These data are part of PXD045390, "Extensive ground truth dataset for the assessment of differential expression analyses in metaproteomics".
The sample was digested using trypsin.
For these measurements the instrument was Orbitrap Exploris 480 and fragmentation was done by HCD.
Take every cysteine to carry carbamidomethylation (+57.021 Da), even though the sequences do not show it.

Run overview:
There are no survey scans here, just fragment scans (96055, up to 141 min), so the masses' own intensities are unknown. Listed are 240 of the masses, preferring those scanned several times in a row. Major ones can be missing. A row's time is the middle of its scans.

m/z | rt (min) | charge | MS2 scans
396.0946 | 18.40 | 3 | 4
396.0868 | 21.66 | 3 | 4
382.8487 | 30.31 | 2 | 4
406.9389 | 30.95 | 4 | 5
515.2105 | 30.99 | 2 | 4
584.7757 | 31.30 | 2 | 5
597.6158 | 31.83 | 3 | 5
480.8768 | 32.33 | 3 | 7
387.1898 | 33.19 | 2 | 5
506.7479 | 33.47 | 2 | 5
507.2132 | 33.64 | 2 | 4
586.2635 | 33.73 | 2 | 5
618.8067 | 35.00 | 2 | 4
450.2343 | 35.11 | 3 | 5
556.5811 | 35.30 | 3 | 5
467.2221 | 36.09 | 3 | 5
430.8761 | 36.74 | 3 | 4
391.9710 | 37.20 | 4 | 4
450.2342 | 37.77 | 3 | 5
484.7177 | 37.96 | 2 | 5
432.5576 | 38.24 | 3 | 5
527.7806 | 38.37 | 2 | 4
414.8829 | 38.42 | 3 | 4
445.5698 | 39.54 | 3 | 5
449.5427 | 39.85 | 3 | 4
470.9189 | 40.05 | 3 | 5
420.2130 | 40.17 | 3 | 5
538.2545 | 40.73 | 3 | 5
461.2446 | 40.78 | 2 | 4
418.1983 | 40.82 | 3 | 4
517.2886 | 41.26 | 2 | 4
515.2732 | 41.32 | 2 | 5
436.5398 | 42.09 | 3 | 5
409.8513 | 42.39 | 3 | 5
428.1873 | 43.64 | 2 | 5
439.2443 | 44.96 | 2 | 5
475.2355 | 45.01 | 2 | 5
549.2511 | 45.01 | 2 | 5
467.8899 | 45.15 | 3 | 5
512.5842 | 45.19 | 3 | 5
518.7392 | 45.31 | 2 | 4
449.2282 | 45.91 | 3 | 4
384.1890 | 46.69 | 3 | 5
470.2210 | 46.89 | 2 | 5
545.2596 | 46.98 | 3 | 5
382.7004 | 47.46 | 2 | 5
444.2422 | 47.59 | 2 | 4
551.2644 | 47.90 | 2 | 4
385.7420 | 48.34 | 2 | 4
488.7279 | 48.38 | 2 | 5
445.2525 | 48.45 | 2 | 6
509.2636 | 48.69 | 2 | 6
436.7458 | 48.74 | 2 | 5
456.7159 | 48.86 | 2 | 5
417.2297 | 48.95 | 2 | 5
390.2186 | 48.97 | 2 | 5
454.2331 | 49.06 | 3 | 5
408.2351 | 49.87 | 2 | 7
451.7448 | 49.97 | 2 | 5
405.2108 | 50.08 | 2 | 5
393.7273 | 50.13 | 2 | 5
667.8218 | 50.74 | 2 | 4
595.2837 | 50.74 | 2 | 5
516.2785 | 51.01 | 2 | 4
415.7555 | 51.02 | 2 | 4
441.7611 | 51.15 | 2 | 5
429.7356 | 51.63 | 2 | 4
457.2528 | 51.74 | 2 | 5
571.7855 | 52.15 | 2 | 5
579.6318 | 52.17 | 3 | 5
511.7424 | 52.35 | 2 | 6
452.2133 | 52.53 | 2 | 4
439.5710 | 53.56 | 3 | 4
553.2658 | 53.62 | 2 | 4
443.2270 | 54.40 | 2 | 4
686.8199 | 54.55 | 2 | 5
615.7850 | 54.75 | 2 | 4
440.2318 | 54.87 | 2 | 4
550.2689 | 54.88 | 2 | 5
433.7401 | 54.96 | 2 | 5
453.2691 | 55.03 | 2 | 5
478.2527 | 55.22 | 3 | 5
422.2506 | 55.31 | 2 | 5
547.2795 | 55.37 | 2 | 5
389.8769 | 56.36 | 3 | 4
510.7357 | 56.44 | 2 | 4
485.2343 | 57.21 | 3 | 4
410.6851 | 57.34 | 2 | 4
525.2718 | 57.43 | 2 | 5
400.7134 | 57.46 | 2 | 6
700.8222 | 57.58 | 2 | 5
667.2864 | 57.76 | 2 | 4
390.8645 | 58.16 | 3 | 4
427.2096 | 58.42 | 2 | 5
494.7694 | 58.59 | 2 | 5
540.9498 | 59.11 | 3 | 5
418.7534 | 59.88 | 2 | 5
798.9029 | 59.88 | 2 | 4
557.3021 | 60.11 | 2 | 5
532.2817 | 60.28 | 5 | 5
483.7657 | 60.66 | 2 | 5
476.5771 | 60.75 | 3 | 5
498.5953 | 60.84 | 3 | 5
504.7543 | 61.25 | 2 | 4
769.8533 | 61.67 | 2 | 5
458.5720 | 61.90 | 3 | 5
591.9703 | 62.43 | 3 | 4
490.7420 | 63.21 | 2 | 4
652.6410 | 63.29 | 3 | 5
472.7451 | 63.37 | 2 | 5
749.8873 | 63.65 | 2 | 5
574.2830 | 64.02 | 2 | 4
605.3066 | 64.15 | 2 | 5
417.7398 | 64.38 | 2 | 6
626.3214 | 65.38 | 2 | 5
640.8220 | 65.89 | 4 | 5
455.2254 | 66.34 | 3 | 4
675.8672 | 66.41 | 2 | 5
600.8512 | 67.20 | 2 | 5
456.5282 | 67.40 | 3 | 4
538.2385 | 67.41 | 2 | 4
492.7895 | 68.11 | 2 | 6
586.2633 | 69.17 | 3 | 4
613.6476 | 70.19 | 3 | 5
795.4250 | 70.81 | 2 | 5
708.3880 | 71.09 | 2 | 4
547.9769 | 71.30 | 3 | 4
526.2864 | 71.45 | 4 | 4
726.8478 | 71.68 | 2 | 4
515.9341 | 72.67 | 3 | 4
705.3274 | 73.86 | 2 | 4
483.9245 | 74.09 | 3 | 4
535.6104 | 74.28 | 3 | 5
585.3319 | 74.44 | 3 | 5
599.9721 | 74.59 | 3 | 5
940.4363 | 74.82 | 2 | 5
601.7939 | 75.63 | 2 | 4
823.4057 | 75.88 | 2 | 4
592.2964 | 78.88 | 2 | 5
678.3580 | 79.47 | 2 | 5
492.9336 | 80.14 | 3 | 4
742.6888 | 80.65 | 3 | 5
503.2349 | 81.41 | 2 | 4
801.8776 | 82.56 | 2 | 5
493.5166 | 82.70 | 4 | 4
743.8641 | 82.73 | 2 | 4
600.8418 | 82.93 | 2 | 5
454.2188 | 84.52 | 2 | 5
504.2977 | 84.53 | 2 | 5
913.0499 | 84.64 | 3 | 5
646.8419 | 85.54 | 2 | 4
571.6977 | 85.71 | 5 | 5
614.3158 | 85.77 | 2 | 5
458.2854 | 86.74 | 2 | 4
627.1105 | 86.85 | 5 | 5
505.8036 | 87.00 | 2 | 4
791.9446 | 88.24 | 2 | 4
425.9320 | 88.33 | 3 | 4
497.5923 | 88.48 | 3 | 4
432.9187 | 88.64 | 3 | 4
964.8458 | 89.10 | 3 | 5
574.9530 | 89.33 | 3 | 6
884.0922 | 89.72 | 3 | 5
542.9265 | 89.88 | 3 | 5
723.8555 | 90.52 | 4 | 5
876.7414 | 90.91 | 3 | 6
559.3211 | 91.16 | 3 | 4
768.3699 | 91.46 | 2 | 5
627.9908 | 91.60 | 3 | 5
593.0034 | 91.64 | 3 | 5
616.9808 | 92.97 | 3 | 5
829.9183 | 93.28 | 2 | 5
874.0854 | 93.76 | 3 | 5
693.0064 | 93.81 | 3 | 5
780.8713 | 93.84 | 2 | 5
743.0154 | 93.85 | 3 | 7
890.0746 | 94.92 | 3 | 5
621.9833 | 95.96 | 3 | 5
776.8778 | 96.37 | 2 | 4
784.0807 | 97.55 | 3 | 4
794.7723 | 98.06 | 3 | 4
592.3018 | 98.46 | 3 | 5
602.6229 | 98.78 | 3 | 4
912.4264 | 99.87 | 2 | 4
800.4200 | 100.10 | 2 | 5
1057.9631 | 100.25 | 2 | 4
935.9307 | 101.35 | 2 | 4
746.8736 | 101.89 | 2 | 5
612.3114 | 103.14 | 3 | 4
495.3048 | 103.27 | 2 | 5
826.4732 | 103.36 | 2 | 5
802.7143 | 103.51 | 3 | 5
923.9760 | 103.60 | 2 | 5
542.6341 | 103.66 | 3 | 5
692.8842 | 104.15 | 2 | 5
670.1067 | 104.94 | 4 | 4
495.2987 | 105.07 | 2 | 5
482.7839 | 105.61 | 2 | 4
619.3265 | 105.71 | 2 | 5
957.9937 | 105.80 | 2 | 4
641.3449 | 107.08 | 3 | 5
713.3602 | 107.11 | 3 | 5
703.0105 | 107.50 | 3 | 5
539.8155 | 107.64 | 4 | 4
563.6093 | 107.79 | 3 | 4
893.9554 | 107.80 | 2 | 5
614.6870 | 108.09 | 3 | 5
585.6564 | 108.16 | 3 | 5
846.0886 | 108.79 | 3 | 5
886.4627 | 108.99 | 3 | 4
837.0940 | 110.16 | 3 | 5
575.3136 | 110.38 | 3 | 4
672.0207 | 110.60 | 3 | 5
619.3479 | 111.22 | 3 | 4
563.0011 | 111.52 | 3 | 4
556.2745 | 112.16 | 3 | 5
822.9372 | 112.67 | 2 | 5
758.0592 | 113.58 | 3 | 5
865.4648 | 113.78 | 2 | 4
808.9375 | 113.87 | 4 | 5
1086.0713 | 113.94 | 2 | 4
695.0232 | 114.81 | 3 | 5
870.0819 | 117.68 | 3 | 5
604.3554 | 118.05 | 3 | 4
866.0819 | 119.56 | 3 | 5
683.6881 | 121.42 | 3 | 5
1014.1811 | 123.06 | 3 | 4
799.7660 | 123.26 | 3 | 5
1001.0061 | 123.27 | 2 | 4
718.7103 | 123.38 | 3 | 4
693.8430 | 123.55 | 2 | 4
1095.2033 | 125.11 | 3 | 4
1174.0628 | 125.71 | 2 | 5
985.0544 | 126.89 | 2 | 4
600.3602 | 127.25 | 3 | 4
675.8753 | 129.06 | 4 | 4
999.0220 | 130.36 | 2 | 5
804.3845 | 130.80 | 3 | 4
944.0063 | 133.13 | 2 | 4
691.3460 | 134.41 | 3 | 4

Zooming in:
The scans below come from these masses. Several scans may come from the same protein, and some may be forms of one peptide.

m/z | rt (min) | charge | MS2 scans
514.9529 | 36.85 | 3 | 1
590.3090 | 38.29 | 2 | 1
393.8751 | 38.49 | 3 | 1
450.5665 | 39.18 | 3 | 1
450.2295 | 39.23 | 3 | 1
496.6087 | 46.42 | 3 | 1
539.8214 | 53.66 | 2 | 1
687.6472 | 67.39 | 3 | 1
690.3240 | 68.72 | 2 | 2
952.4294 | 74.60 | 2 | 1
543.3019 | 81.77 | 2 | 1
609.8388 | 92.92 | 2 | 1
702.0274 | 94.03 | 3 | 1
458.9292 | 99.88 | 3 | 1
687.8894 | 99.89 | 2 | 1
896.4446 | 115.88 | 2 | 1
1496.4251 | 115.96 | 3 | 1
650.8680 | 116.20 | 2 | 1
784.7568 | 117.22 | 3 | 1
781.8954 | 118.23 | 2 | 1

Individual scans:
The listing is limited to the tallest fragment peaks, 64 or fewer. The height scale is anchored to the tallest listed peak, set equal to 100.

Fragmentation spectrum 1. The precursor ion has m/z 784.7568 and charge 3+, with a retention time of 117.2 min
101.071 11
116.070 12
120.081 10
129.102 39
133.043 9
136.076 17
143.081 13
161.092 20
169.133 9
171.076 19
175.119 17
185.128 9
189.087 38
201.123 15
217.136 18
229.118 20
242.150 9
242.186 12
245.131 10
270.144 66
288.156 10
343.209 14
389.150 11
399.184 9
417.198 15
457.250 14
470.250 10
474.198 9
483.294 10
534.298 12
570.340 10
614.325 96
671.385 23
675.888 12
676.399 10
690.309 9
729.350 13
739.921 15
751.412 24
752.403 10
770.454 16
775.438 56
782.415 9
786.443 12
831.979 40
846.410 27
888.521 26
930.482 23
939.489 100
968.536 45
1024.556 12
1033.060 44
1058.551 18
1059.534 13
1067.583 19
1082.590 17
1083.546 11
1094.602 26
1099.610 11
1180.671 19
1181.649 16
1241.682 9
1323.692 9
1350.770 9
Call: STVECLIAQGILKPLDPEAAAR
Estimated confidence: 0.99
What each peak is: 101.071 Q immonium; 133.043 C(cam) immonium; 143.081 int AA; 161.092 a2; 171.076 b2-H2O; 175.119 y1; 185.128 int IA; 189.087 b2; 201.123 int TV; 229.118 int VE; 242.186 int LK; 270.144 b3-H2O; 288.156 b3; 389.150 int VEC; 399.184 b4-H2O; 417.198 b4; 470.250 y9²⁺; 534.298 y10²⁺; 614.325 y6; 675.888 y13²⁺; 690.309 b6; 729.350 y7; 739.921 y14²⁺; 775.438 y15²⁺; 831.979 y16²⁺; 888.521 y17²⁺; 939.489 y9; 968.536 y18²⁺; 1024.556 y19-NH3²⁺; 1033.060 y19²⁺; 1067.583 y10; 1082.590 y20²⁺; 1180.671 y11; 1350.770 y13

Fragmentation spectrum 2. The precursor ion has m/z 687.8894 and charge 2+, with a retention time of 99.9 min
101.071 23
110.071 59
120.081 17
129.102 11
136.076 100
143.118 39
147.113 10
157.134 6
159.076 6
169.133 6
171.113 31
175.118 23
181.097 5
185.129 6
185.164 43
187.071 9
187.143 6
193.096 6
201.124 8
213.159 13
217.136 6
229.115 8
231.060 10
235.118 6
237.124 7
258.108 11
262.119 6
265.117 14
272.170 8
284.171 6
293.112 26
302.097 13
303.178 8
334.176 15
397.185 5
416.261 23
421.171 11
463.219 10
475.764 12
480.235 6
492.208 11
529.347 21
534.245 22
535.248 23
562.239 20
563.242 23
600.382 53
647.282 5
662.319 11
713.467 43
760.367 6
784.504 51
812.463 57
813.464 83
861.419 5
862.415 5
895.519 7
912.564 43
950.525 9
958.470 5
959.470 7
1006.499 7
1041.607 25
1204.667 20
Call: AVYEQAIAILQR
Estimated confidence: 0.99
What each peak is: 101.071 Q immonium; 136.076 Y immonium; 143.118 a2; 157.134 int AI-CO; 171.113 b2; 175.118 y1; 185.129 int AI; 258.108 int EQ; 265.117 int YE-CO; 293.112 int YE; 303.178 y2; 334.176 b3; 416.261 y3; 421.171 int YEQ; 463.219 b4; 492.208 int YEQA; 529.347 y4; 600.382 y5; 662.319 b6; 713.467 y6; 784.504 y7; 912.564 y8; 1041.607 y9; 1204.667 y10
Probable second peptide in the scan: VLDDAVGIDHGFMTTIHSYTGDQPTLDTM[Oxidation]HK, 5+, precursor 687.12. Ions: 147.113 y1; 213.159 b2; 284.171 y2; 647.282 y5; 760.367 y6; 861.419 y7; 958.470 y8

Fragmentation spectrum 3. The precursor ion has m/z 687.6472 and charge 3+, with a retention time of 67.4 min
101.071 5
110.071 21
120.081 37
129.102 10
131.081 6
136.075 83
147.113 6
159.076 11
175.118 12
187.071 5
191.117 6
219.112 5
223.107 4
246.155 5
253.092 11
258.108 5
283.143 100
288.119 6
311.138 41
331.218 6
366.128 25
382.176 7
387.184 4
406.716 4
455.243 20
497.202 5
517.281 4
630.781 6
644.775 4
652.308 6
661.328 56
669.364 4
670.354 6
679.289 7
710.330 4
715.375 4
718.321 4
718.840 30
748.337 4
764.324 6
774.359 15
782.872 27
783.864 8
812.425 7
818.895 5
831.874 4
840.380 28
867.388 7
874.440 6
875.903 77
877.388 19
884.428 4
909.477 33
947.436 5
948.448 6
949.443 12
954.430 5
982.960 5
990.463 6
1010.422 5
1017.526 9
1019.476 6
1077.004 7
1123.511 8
Call: YFADQN[Deamidated]GSIYTGPEGERR
Estimated confidence: 0.99
What each peak is: 101.071 Q immonium; 120.081 F immonium; 131.081 int TG-CO; 136.075 Y immonium; 159.076 int TG; 175.118 y1; 187.071 int AD; 191.117 int FA-CO; 219.112 int FA; 283.143 a2; 311.138 b2; 331.218 y2; 382.176 b3; 497.202 b4; 517.281 y4; 661.328 y12²⁺; 710.330 y13-NH3²⁺; 718.840 y13²⁺; 774.359 y14-NH3²⁺; 782.872 y14²⁺; 831.874 y15-NH3²⁺; 840.380 y15²⁺; 867.388 y16-NH3²⁺; 875.903 y16²⁺; 884.428 y8-NH3; 949.443 y17²⁺

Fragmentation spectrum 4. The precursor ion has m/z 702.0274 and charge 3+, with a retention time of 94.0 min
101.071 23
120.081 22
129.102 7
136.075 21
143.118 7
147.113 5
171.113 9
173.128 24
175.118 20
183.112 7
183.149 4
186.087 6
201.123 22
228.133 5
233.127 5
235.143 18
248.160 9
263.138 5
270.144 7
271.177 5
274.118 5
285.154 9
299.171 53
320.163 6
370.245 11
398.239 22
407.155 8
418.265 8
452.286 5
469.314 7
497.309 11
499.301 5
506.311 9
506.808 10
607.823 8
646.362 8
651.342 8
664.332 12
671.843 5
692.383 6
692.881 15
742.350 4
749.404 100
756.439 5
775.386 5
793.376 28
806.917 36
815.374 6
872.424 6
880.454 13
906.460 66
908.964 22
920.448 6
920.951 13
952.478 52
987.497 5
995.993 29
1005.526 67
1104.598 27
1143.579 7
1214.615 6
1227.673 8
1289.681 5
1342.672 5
Call: LSSGFDPVTEGDRAAELAIR
Estimated confidence: 0.90
What each peak is: 120.081 F immonium; 173.128 a2; 175.118 y1; 183.112 b2-H2O; 201.123 b2; 270.144 b3-H2O; 271.177 y2-NH3; 407.155 int SGFD; 651.342 y12²⁺; 749.404 y14²⁺; 806.917 y15²⁺; 880.454 y16²⁺; 908.964 y17²⁺; 952.478 y18²⁺; 995.993 y19²⁺
Probable second peptide in the scan: LGQVVIEMDGITK, 2+, precursor 701.88. Ions: 147.113 y1; 171.113 b2; 248.160 y2; 299.171 b3; 398.239 b4; 418.265 y4; 497.309 b5; 664.332 y6; 793.376 y7; 906.460 y8; 1005.526 y9; 1104.598 y10; 1289.681 y12

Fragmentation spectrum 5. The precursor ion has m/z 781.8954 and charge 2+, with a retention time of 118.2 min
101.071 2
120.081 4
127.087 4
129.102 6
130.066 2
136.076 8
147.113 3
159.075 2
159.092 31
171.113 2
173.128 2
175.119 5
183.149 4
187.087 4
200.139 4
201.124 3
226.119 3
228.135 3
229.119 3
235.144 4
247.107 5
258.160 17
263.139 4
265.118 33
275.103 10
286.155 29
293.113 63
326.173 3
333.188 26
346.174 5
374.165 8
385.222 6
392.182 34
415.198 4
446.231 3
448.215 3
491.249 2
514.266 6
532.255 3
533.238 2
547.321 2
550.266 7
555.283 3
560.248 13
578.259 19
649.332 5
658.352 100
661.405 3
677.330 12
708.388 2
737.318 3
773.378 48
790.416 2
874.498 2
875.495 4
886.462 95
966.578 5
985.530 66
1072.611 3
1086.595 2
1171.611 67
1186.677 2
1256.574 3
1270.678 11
Call: EYVWVIDPIDGTR
Estimated confidence: 0.99
What each peak is: 136.076 Y immonium; 159.075 int GT; 159.092 W immonium; 175.119 y1; 201.124 int ID-CO; 229.119 int ID; 235.144 int YV-CO; 258.160 int VW-CO; 263.139 int YV; 265.118 a2; 275.103 b2-H2O; 286.155 int VW; 293.113 b2; 326.173 int IDP; 333.188 y3; 385.222 int VWV; 392.182 b3; 448.215 y4; 514.266 int WVID; 550.266 a4; 560.248 b4-H2O; 578.259 b4; 649.332 a5; 658.352 y6; 677.330 b5; 773.378 y7; 790.416 b6; 886.462 y8; 985.530 y9; 1171.611 y10; 1270.678 y11

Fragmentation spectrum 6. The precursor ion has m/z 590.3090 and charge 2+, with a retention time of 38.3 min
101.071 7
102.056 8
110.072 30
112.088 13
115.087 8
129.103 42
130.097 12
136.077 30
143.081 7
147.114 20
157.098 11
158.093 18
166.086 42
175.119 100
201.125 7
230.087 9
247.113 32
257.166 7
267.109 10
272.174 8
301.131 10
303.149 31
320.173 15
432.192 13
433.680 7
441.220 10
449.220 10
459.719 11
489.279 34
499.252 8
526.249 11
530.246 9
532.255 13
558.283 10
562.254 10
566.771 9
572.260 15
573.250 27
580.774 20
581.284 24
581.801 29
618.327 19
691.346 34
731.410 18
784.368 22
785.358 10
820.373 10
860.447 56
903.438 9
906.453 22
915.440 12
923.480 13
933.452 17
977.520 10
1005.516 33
Call: YREIESQVR
Estimated confidence: 0.99
What each peak is: 101.071 Q immonium; 102.056 E immonium; 112.088 R-NH3 immonium; 136.077 Y immonium; 158.093 y1-NH3; 175.119 y1; 257.166 y2-NH3; 303.149 b2-NH3; 320.173 b2; 432.192 b3-NH3; 449.220 b3; 489.279 y4; 581.801 precursor-NH3²⁺; 618.327 y5; 691.346 b5; 731.410 y6; 860.447 y7; 906.453 b7; 1005.516 b8

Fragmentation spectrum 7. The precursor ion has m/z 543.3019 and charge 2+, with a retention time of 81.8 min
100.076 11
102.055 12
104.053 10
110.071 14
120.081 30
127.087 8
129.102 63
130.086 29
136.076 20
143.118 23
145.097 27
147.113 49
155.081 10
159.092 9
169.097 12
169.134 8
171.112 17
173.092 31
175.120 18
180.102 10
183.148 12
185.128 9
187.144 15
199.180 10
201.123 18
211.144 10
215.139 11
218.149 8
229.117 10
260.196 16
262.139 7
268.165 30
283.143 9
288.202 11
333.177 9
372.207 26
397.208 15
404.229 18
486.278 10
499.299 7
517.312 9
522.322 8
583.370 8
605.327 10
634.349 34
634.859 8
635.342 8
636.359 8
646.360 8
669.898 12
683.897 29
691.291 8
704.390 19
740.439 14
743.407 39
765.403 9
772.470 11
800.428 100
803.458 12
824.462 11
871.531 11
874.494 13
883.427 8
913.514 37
Call: ATLGPEIWAK
Estimated confidence: 0.99
What each peak is: 102.055 E immonium; 129.102 y1-H2O; 130.086 y1-NH3; 143.118 int LG-CO; 145.097 a2; 147.113 y1; 155.081 b2-H2O; 159.092 W immonium; 171.112 int LG; 173.092 b2; 187.144 int TL-CO; 201.123 y2-NH3; 215.139 int TL; 218.149 y2; 268.165 b3-H2O; 372.207 y6²⁺; 397.208 int LGPE; 404.229 y3; 499.299 y4-H2O; 517.312 y4; 646.360 y5; 743.407 y6; 800.428 y7; 913.514 y8

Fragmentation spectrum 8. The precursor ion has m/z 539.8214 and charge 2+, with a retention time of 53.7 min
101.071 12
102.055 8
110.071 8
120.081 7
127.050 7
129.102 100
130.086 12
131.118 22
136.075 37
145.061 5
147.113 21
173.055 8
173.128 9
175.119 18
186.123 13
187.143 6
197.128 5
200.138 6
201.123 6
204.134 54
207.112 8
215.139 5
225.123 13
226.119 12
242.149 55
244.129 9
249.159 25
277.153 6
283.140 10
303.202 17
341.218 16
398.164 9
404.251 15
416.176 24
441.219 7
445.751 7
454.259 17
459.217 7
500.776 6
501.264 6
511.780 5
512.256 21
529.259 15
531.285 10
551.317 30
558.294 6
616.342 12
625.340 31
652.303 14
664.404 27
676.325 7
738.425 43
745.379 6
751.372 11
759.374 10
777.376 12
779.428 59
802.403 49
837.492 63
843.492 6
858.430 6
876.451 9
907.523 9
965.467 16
Call: LQVLLAHER
Estimated confidence: 0.99
What each peak is: 101.071 Q immonium; 102.055 E immonium; 110.071 H immonium; 175.119 y1; 225.123 b2-NH3; 242.149 b2; 341.218 b3; 441.219 y3; 512.256 y4; 625.340 y5; 738.425 y6; 837.492 y7
Probable second peptide in the scan: GDKDIFTVGK, 2+, precursor 540.29. Ions: 147.113 y1; 173.055 b2; 204.134 y2; 303.202 y3; 404.251 y4; 416.176 b4; 529.259 b5; 551.317 y5; 664.404 y6; 676.325 b6; 777.376 b7; 779.428 y7; 907.523 y8

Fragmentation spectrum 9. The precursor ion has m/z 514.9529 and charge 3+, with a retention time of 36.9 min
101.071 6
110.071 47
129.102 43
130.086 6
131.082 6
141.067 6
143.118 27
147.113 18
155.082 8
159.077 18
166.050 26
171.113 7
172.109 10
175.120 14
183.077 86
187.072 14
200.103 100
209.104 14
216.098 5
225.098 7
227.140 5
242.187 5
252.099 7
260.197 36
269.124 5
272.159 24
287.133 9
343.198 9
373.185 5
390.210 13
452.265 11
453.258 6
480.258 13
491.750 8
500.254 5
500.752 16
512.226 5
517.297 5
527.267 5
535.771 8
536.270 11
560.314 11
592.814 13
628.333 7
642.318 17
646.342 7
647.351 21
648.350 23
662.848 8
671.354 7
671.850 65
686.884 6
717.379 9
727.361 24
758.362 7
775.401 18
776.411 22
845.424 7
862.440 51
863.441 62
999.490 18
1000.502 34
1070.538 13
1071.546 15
Call: no reliable match
Some peaks fit a peptide that may have been co-isolated: AQSAIAHSQSGINTR, 3+, precursor 514.26. Ions: 175.120 y1; 200.103 b2; 287.133 b3; 390.210 y3; 560.314 y5; 647.351 y6; 775.401 y7; 862.440 y8; 999.490 y9; 1070.538 y10

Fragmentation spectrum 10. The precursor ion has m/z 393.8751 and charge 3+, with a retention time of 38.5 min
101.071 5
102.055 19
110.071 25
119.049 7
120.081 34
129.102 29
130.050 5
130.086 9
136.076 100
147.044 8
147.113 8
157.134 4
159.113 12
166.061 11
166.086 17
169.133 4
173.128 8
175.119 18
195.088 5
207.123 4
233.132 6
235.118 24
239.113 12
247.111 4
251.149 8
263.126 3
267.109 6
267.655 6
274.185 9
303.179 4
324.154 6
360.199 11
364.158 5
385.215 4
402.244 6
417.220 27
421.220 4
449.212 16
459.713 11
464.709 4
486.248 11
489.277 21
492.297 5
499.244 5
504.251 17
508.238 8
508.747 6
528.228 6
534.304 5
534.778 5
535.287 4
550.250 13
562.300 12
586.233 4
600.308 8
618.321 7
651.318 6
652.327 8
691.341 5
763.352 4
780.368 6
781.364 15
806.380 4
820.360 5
The same neutral mass as scan 6, at another charge and at about the same time. Recurring here: scan 6's b3, b5, y1, y4 and y5.
Call: YREIESQVR
Estimated confidence: 0.99
What each peak is: 101.071 Q immonium; 102.055 E immonium; 136.076 Y immonium; 175.119 y1; 274.185 y2; 385.215 y3-NH3; 402.244 y3; 421.220 a3; 449.212 b3; 489.277 y4; 534.304 a4; 562.300 b4; 600.308 y5-H2O; 618.321 y5; 691.341 b5
Probable second peptide in the scan: YPHEFSGGQR, 3+, precursor 393.18. Ions: 303.179 y2; 360.199 y3; 417.220 y4; 504.251 y5; 651.318 y6

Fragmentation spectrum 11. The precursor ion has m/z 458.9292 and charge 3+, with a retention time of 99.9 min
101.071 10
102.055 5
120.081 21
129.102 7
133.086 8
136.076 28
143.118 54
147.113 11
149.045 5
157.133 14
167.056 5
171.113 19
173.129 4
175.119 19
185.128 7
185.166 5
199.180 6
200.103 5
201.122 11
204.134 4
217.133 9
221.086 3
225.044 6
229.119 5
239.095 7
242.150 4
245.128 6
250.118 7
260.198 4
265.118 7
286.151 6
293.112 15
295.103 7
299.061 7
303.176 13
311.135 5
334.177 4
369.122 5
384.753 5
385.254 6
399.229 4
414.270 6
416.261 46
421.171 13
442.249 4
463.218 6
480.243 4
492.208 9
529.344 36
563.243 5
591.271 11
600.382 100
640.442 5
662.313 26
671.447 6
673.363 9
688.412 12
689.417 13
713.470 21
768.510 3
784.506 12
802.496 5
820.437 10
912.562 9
The same neutral mass as scan 2, in a different charge state and at about the same time. The peaks in common include that scan's y1, y2, y3, y4, y5, y6, y7 and y8.
Call: AVYEQAIAILQR
Estimated confidence: 0.99
What each peak is: 101.071 Q immonium; 102.055 E immonium; 136.076 Y immonium; 143.118 a2; 157.133 int AI-CO; 171.113 b2; 175.119 y1; 185.128 int AI; 200.103 int QA; 242.150 int LQ; 265.118 int YE-CO; 286.151 y2-NH3; 293.112 int YE; 303.176 y2; 334.177 b3; 416.261 y3; 421.171 int YEQ; 463.218 b4; 492.208 int YEQA; 529.344 y4; 591.271 b5; 600.382 y5; 662.313 b6; 713.470 y6; 784.506 y7; 912.562 y8

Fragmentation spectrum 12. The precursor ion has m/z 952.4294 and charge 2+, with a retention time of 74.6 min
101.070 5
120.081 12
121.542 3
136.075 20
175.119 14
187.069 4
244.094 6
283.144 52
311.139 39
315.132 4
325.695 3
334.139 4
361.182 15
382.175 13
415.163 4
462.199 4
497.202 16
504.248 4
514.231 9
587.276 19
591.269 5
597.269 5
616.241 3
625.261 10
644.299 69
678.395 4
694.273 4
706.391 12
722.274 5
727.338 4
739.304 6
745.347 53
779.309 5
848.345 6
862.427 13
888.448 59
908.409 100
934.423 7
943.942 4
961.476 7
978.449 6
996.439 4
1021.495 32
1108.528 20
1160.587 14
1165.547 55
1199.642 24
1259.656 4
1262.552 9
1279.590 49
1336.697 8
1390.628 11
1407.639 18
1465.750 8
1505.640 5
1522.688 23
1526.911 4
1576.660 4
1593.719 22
Compared with scan 3, the neutral mass is about 157.08 Da lighter. Shared peaks include scan 3's b2, b3, b4 and y1.
Call: YFADQNGSIYTGPEGER
Estimated confidence: 0.99
What each peak is: 101.070 Q immonium; 120.081 F immonium; 136.075 Y immonium; 175.119 y1; 187.069 int AD; 244.094 int DQ; 283.144 a2; 311.139 b2; 315.132 int ADQ; 334.139 int FAD; 361.182 y3; 382.175 b3; 462.199 int FADQ; 497.202 b4; 587.276 y5; 597.269 a5; 625.261 b5; 644.299 y6; 722.274 b6-NH3; 727.338 y7-H2O; 739.304 b6; 745.347 y7; 908.409 y8; 996.439 b9; 1021.495 y9; 1108.528 y10; 1165.547 y11; 1279.590 y12; 1390.628 y13-NH3; 1407.639 y13; 1505.640 y14-NH3; 1522.688 y14; 1593.719 y15

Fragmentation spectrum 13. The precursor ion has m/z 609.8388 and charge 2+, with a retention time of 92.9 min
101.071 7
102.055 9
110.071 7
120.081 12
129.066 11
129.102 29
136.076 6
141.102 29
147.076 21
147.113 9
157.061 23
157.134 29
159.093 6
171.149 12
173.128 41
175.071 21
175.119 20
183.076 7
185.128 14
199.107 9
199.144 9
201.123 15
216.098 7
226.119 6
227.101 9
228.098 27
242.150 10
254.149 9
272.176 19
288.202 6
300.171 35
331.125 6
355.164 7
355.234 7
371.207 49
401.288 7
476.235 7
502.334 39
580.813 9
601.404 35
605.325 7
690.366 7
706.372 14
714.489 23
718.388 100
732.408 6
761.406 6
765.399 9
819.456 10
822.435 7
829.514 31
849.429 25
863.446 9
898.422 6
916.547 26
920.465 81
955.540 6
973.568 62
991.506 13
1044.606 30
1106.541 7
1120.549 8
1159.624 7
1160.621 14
Call: SSAGSDLVTLLR
Estimated confidence: 0.99
What each peak is: 147.076 a2; 157.061 b2-H2O; 175.071 b2; 175.119 y1; 216.098 int SAG; 228.098 b3-H2O; 288.202 y2; 331.125 int AGSD; 401.288 y3; 502.334 y4; 601.404 y5; 714.489 y6; 829.514 y7; 916.547 y8; 973.568 y9; 1044.606 y10
Probable second peptide in the scan: ALLAYHGVELATIAEEK, 3+, precursor 610.00. Ions: 147.113 y1; 185.128 b2; 476.235 y4; 690.366 y6; 761.406 y7; 1159.624 y11

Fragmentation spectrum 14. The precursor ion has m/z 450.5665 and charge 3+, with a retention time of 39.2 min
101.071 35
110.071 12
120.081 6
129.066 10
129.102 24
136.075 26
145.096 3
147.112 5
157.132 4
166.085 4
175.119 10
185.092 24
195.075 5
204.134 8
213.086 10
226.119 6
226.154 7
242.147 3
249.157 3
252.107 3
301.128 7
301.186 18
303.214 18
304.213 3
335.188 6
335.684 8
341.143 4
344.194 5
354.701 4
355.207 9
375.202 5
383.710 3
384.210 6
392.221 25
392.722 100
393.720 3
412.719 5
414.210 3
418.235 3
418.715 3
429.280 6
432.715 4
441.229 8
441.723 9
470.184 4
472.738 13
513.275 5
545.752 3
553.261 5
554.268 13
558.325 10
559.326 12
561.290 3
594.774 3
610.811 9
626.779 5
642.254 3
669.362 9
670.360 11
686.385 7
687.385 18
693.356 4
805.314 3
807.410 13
Call: GALYHNFQDKR at M+1
Estimated confidence: 0.99
What each peak is: 101.071 a2; 110.071 H immonium; 120.081 F immonium; 129.066 b2; 136.075 Y immonium; 175.119 y1; 242.147 b3; 303.214 y2; 414.210 int LYH; 418.235 y3; 472.738 y7²⁺; 545.752 y8-NH3²⁺; 554.268 y8²⁺; 610.811 y9²⁺; 807.410 y6

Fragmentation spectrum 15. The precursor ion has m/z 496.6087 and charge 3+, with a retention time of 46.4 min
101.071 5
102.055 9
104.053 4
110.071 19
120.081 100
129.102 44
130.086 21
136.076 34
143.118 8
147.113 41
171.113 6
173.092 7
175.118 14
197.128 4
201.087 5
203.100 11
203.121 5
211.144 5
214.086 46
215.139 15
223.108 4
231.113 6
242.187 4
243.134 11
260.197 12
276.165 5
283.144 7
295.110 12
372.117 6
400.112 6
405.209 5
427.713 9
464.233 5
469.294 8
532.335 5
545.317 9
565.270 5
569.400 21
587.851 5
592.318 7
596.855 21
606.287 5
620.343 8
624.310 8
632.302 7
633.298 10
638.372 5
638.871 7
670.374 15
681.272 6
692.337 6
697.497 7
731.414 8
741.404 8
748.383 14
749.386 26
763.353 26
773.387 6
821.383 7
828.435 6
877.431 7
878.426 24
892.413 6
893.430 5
Call: no peptide assigned

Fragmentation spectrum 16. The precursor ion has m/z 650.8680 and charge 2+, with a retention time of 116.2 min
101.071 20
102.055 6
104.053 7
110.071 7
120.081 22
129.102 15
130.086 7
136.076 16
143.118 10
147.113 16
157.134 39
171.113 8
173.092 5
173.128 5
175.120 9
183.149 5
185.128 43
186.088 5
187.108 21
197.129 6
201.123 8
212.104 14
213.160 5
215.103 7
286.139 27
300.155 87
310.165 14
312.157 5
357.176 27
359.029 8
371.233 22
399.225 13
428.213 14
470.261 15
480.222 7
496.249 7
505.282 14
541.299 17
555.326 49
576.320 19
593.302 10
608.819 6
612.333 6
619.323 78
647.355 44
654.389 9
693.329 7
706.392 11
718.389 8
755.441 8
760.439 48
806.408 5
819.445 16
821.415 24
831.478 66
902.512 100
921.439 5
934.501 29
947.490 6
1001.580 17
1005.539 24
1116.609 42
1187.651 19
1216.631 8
Call: IADVAALAANMLK
Estimated confidence: 0.99
What each peak is: 104.053 M immonium; 129.102 y1-H2O; 130.086 y1-NH3; 143.118 int VA-CO; 147.113 y1; 157.134 a2; 171.113 int VA; 185.128 b2; 186.088 int AN; 187.108 int DV-CO; 215.103 int DV; 286.139 int ADV; 300.155 b3; 357.176 int ADVA; 399.225 b4; 470.261 b5; 505.282 y4; 541.299 b6; 576.320 y5; 647.355 y6; 654.389 b7; 760.439 y7; 831.478 y8; 902.512 y9; 1001.580 y10; 1116.609 y11; 1187.651 y12

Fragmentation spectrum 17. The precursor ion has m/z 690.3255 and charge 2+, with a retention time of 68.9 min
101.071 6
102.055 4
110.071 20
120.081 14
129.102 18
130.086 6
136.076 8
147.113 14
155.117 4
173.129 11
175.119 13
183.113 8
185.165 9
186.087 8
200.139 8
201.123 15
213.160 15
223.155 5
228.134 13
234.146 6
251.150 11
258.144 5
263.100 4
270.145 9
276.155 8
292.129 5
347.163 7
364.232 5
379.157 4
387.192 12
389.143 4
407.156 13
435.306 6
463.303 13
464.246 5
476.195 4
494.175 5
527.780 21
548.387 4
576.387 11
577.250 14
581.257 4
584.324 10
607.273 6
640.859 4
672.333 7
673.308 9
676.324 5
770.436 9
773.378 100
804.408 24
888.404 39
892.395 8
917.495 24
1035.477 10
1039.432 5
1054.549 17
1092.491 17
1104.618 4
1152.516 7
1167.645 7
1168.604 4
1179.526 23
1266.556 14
Against scan 4, this peptide measures about 724.42 Da lighter. Shared peaks include that scan's b2 and y1. Shifted by that mass, divided by the ion's charge: that scan's y14²⁺ to 387.192 (y7²⁺ here).
Call: LSSGFDPVTEGDR
Estimated confidence: 0.99
What each peak is: 102.055 E immonium; 120.081 F immonium; 173.129 a2; 175.119 y1; 183.113 b2-H2O; 201.123 b2; 263.100 int FD; 270.145 b3-H2O; 292.129 int SGF; 347.163 y3; 387.192 y7²⁺; 407.156 int SGFD; 581.257 y11-H2O²⁺; 607.273 b6; 676.324 y6; 773.378 y7; 888.404 y8; 1035.477 y9; 1092.491 y10; 1179.526 y11; 1266.556 y12
Probable second peptide in the scan: VLLHLISAQEEK, 2+, precursor 690.40. Ions: 147.113 y1; 213.160 b2; 276.155 y2; 463.303 b4; 576.387 b5; 804.408 y7; 917.495 y8; 1054.549 y9

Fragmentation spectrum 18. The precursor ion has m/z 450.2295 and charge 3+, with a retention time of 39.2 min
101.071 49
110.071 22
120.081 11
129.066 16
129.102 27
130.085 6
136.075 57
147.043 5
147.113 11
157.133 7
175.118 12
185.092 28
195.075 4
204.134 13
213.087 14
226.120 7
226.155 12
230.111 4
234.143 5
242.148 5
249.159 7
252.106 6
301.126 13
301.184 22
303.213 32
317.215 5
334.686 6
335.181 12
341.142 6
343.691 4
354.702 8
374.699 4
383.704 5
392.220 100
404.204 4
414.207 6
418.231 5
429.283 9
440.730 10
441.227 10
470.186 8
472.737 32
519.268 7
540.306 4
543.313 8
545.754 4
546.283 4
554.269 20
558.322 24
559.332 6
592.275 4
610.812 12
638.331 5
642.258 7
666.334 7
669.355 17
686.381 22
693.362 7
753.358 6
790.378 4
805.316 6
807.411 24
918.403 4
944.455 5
Call: GALYHNFQDKR
Estimated confidence: 0.99
What each peak is: 101.071 a2; 110.071 H immonium; 120.081 F immonium; 129.066 b2; 136.075 Y immonium; 175.118 y1; 242.148 b3; 303.213 y2; 404.204 y6²⁺; 472.737 y7²⁺; 545.754 y8-NH3²⁺; 554.269 y8²⁺; 610.812 y9²⁺; 693.362 y5; 790.378 y6-NH3; 807.411 y6; 944.455 y7

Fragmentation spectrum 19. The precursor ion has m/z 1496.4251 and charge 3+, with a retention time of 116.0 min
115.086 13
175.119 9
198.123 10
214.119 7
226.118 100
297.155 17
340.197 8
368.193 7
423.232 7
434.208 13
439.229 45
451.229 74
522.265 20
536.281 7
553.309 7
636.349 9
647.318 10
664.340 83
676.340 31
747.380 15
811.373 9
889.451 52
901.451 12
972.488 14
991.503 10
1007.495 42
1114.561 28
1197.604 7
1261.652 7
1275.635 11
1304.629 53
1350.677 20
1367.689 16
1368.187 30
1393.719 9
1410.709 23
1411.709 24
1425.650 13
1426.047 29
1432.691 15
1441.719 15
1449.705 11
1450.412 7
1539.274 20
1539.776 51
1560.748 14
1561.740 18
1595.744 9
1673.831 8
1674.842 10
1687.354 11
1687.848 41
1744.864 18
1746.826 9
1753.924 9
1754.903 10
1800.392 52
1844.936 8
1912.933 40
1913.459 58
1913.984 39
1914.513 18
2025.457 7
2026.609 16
Call: no peptide assigned

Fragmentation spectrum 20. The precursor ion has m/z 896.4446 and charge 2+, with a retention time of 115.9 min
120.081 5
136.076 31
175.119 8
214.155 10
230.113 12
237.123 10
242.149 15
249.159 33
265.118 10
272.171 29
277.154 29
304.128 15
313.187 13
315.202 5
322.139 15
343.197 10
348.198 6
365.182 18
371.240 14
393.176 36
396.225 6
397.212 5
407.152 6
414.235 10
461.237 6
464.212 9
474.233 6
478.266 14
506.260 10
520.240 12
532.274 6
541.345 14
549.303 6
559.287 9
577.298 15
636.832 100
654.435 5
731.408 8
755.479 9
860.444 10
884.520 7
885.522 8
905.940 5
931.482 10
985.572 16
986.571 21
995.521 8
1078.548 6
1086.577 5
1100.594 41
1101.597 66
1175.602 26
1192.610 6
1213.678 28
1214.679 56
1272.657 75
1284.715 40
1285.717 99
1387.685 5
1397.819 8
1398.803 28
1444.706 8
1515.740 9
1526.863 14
Call: LYAGDPPFAEALAEATR
Estimated confidence: 0.99
What each peak is: 120.081 F immonium; 136.076 Y immonium; 175.119 y1; 249.159 a2; 277.154 b2; 520.240 b5; 636.832 y12²⁺; 731.408 y7; 860.444 y8; 931.482 y9; 1078.548 y10; 1175.602 y11; 1272.657 y12; 1387.685 y13; 1444.706 y14; 1515.740 y15
Probable second peptide in the scan: YTGAIAIDTETLGLVPR, 2+, precursor 895.49. Ions: 265.118 b2; 272.171 y2; 322.139 b3; 371.240 y3; 393.176 b4; 506.260 b5; 541.345 y5; 577.298 b6; 755.479 y7; 884.520 y8; 985.572 y9; 1100.594 y10; 1213.678 y11; 1284.715 y12

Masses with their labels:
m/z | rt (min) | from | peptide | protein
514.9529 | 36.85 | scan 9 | unlabelled | -
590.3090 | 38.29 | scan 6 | YREIESQVR | Histidinol-phosphatase (Q1MBV3)
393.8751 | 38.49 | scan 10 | YREIESQVR | Histidinol-phosphatase (Q1MBV3)
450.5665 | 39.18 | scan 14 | GALYHNFQDKR at M+1 | TetR family transcriptional regulator (Q1MK46)
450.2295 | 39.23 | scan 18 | GALYHNFQDKR | TetR family transcriptional regulator (Q1MK46)
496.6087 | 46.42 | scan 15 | unlabelled | -
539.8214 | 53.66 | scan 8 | LQVLLAHER | minE
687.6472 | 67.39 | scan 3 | YFADQN[Deamidated]GSIYTGPEGERR | Histidinol-phosphatase (Q1MBV3)
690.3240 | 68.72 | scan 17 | LSSGFDPVTEGDR | Histidinol-phosphatase (Q1MBV3)
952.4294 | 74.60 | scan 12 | YFADQNGSIYTGPEGER | Histidinol-phosphatase (Q1MBV3)
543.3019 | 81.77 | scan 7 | ATLGPEIWAK | Conserved hypothetical exported protein (Q1MF50)
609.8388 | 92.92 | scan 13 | SSAGSDLVTLLR | minE
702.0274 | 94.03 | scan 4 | LSSGFDPVTEGDRAAELAIR | Histidinol-phosphatase (Q1MBV3)
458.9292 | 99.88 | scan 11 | AVYEQAIAILQR | Histidinol-phosphatase (Q1MBV3)
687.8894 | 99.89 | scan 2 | AVYEQAIAILQR | Histidinol-phosphatase (Q1MBV3)
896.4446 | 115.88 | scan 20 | LYAGDPPFAEALAEATR | Conserved hypothetical exported protein (Q1MF50)
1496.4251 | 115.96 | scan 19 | unlabelled | -
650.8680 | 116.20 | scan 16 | IADVAALAANMLK | Conserved hypothetical exported protein (Q1MF50)
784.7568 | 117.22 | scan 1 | STVECLIAQGILKPLDPEAAAR | TetR family transcriptional regulator (Q1MK46)
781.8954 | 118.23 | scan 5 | EYVWVIDPIDGTR | Histidinol-phosphatase (Q1MBV3)

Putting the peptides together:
- Scans 1, 14 and 18: 2 peptides of TetR family transcriptional regulator (RL1167, Q1MK46, Rhizobium johnstonii). These scans cover residues 52-62 and 140-161 of its 203 residues.
- Scans 2, 3, 4, 5, 6, 10, 11, 12 and 17: 7 peptides of Histidinol-phosphatase (RL4091, Q1MBV3, Rhizobium johnstonii). These scans cover residues 33-52, 77-89, 124-141, 171-179 and 246-257 of its 257 residues.
- Scans 7, 16 and 20: 3 peptides of Conserved hypothetical exported protein (RL2934, Q1MF50, Rhizobium johnstonii). These scans cover residues 197-213, 231-243 and 282-291 of its 394 residues.
- Scans 8 and 13: 2 peptides of Cell division topological specificity factor (minE, Q1M5J2, Rhizobium johnstonii). These scans cover residues 20-40 of its 86 residues.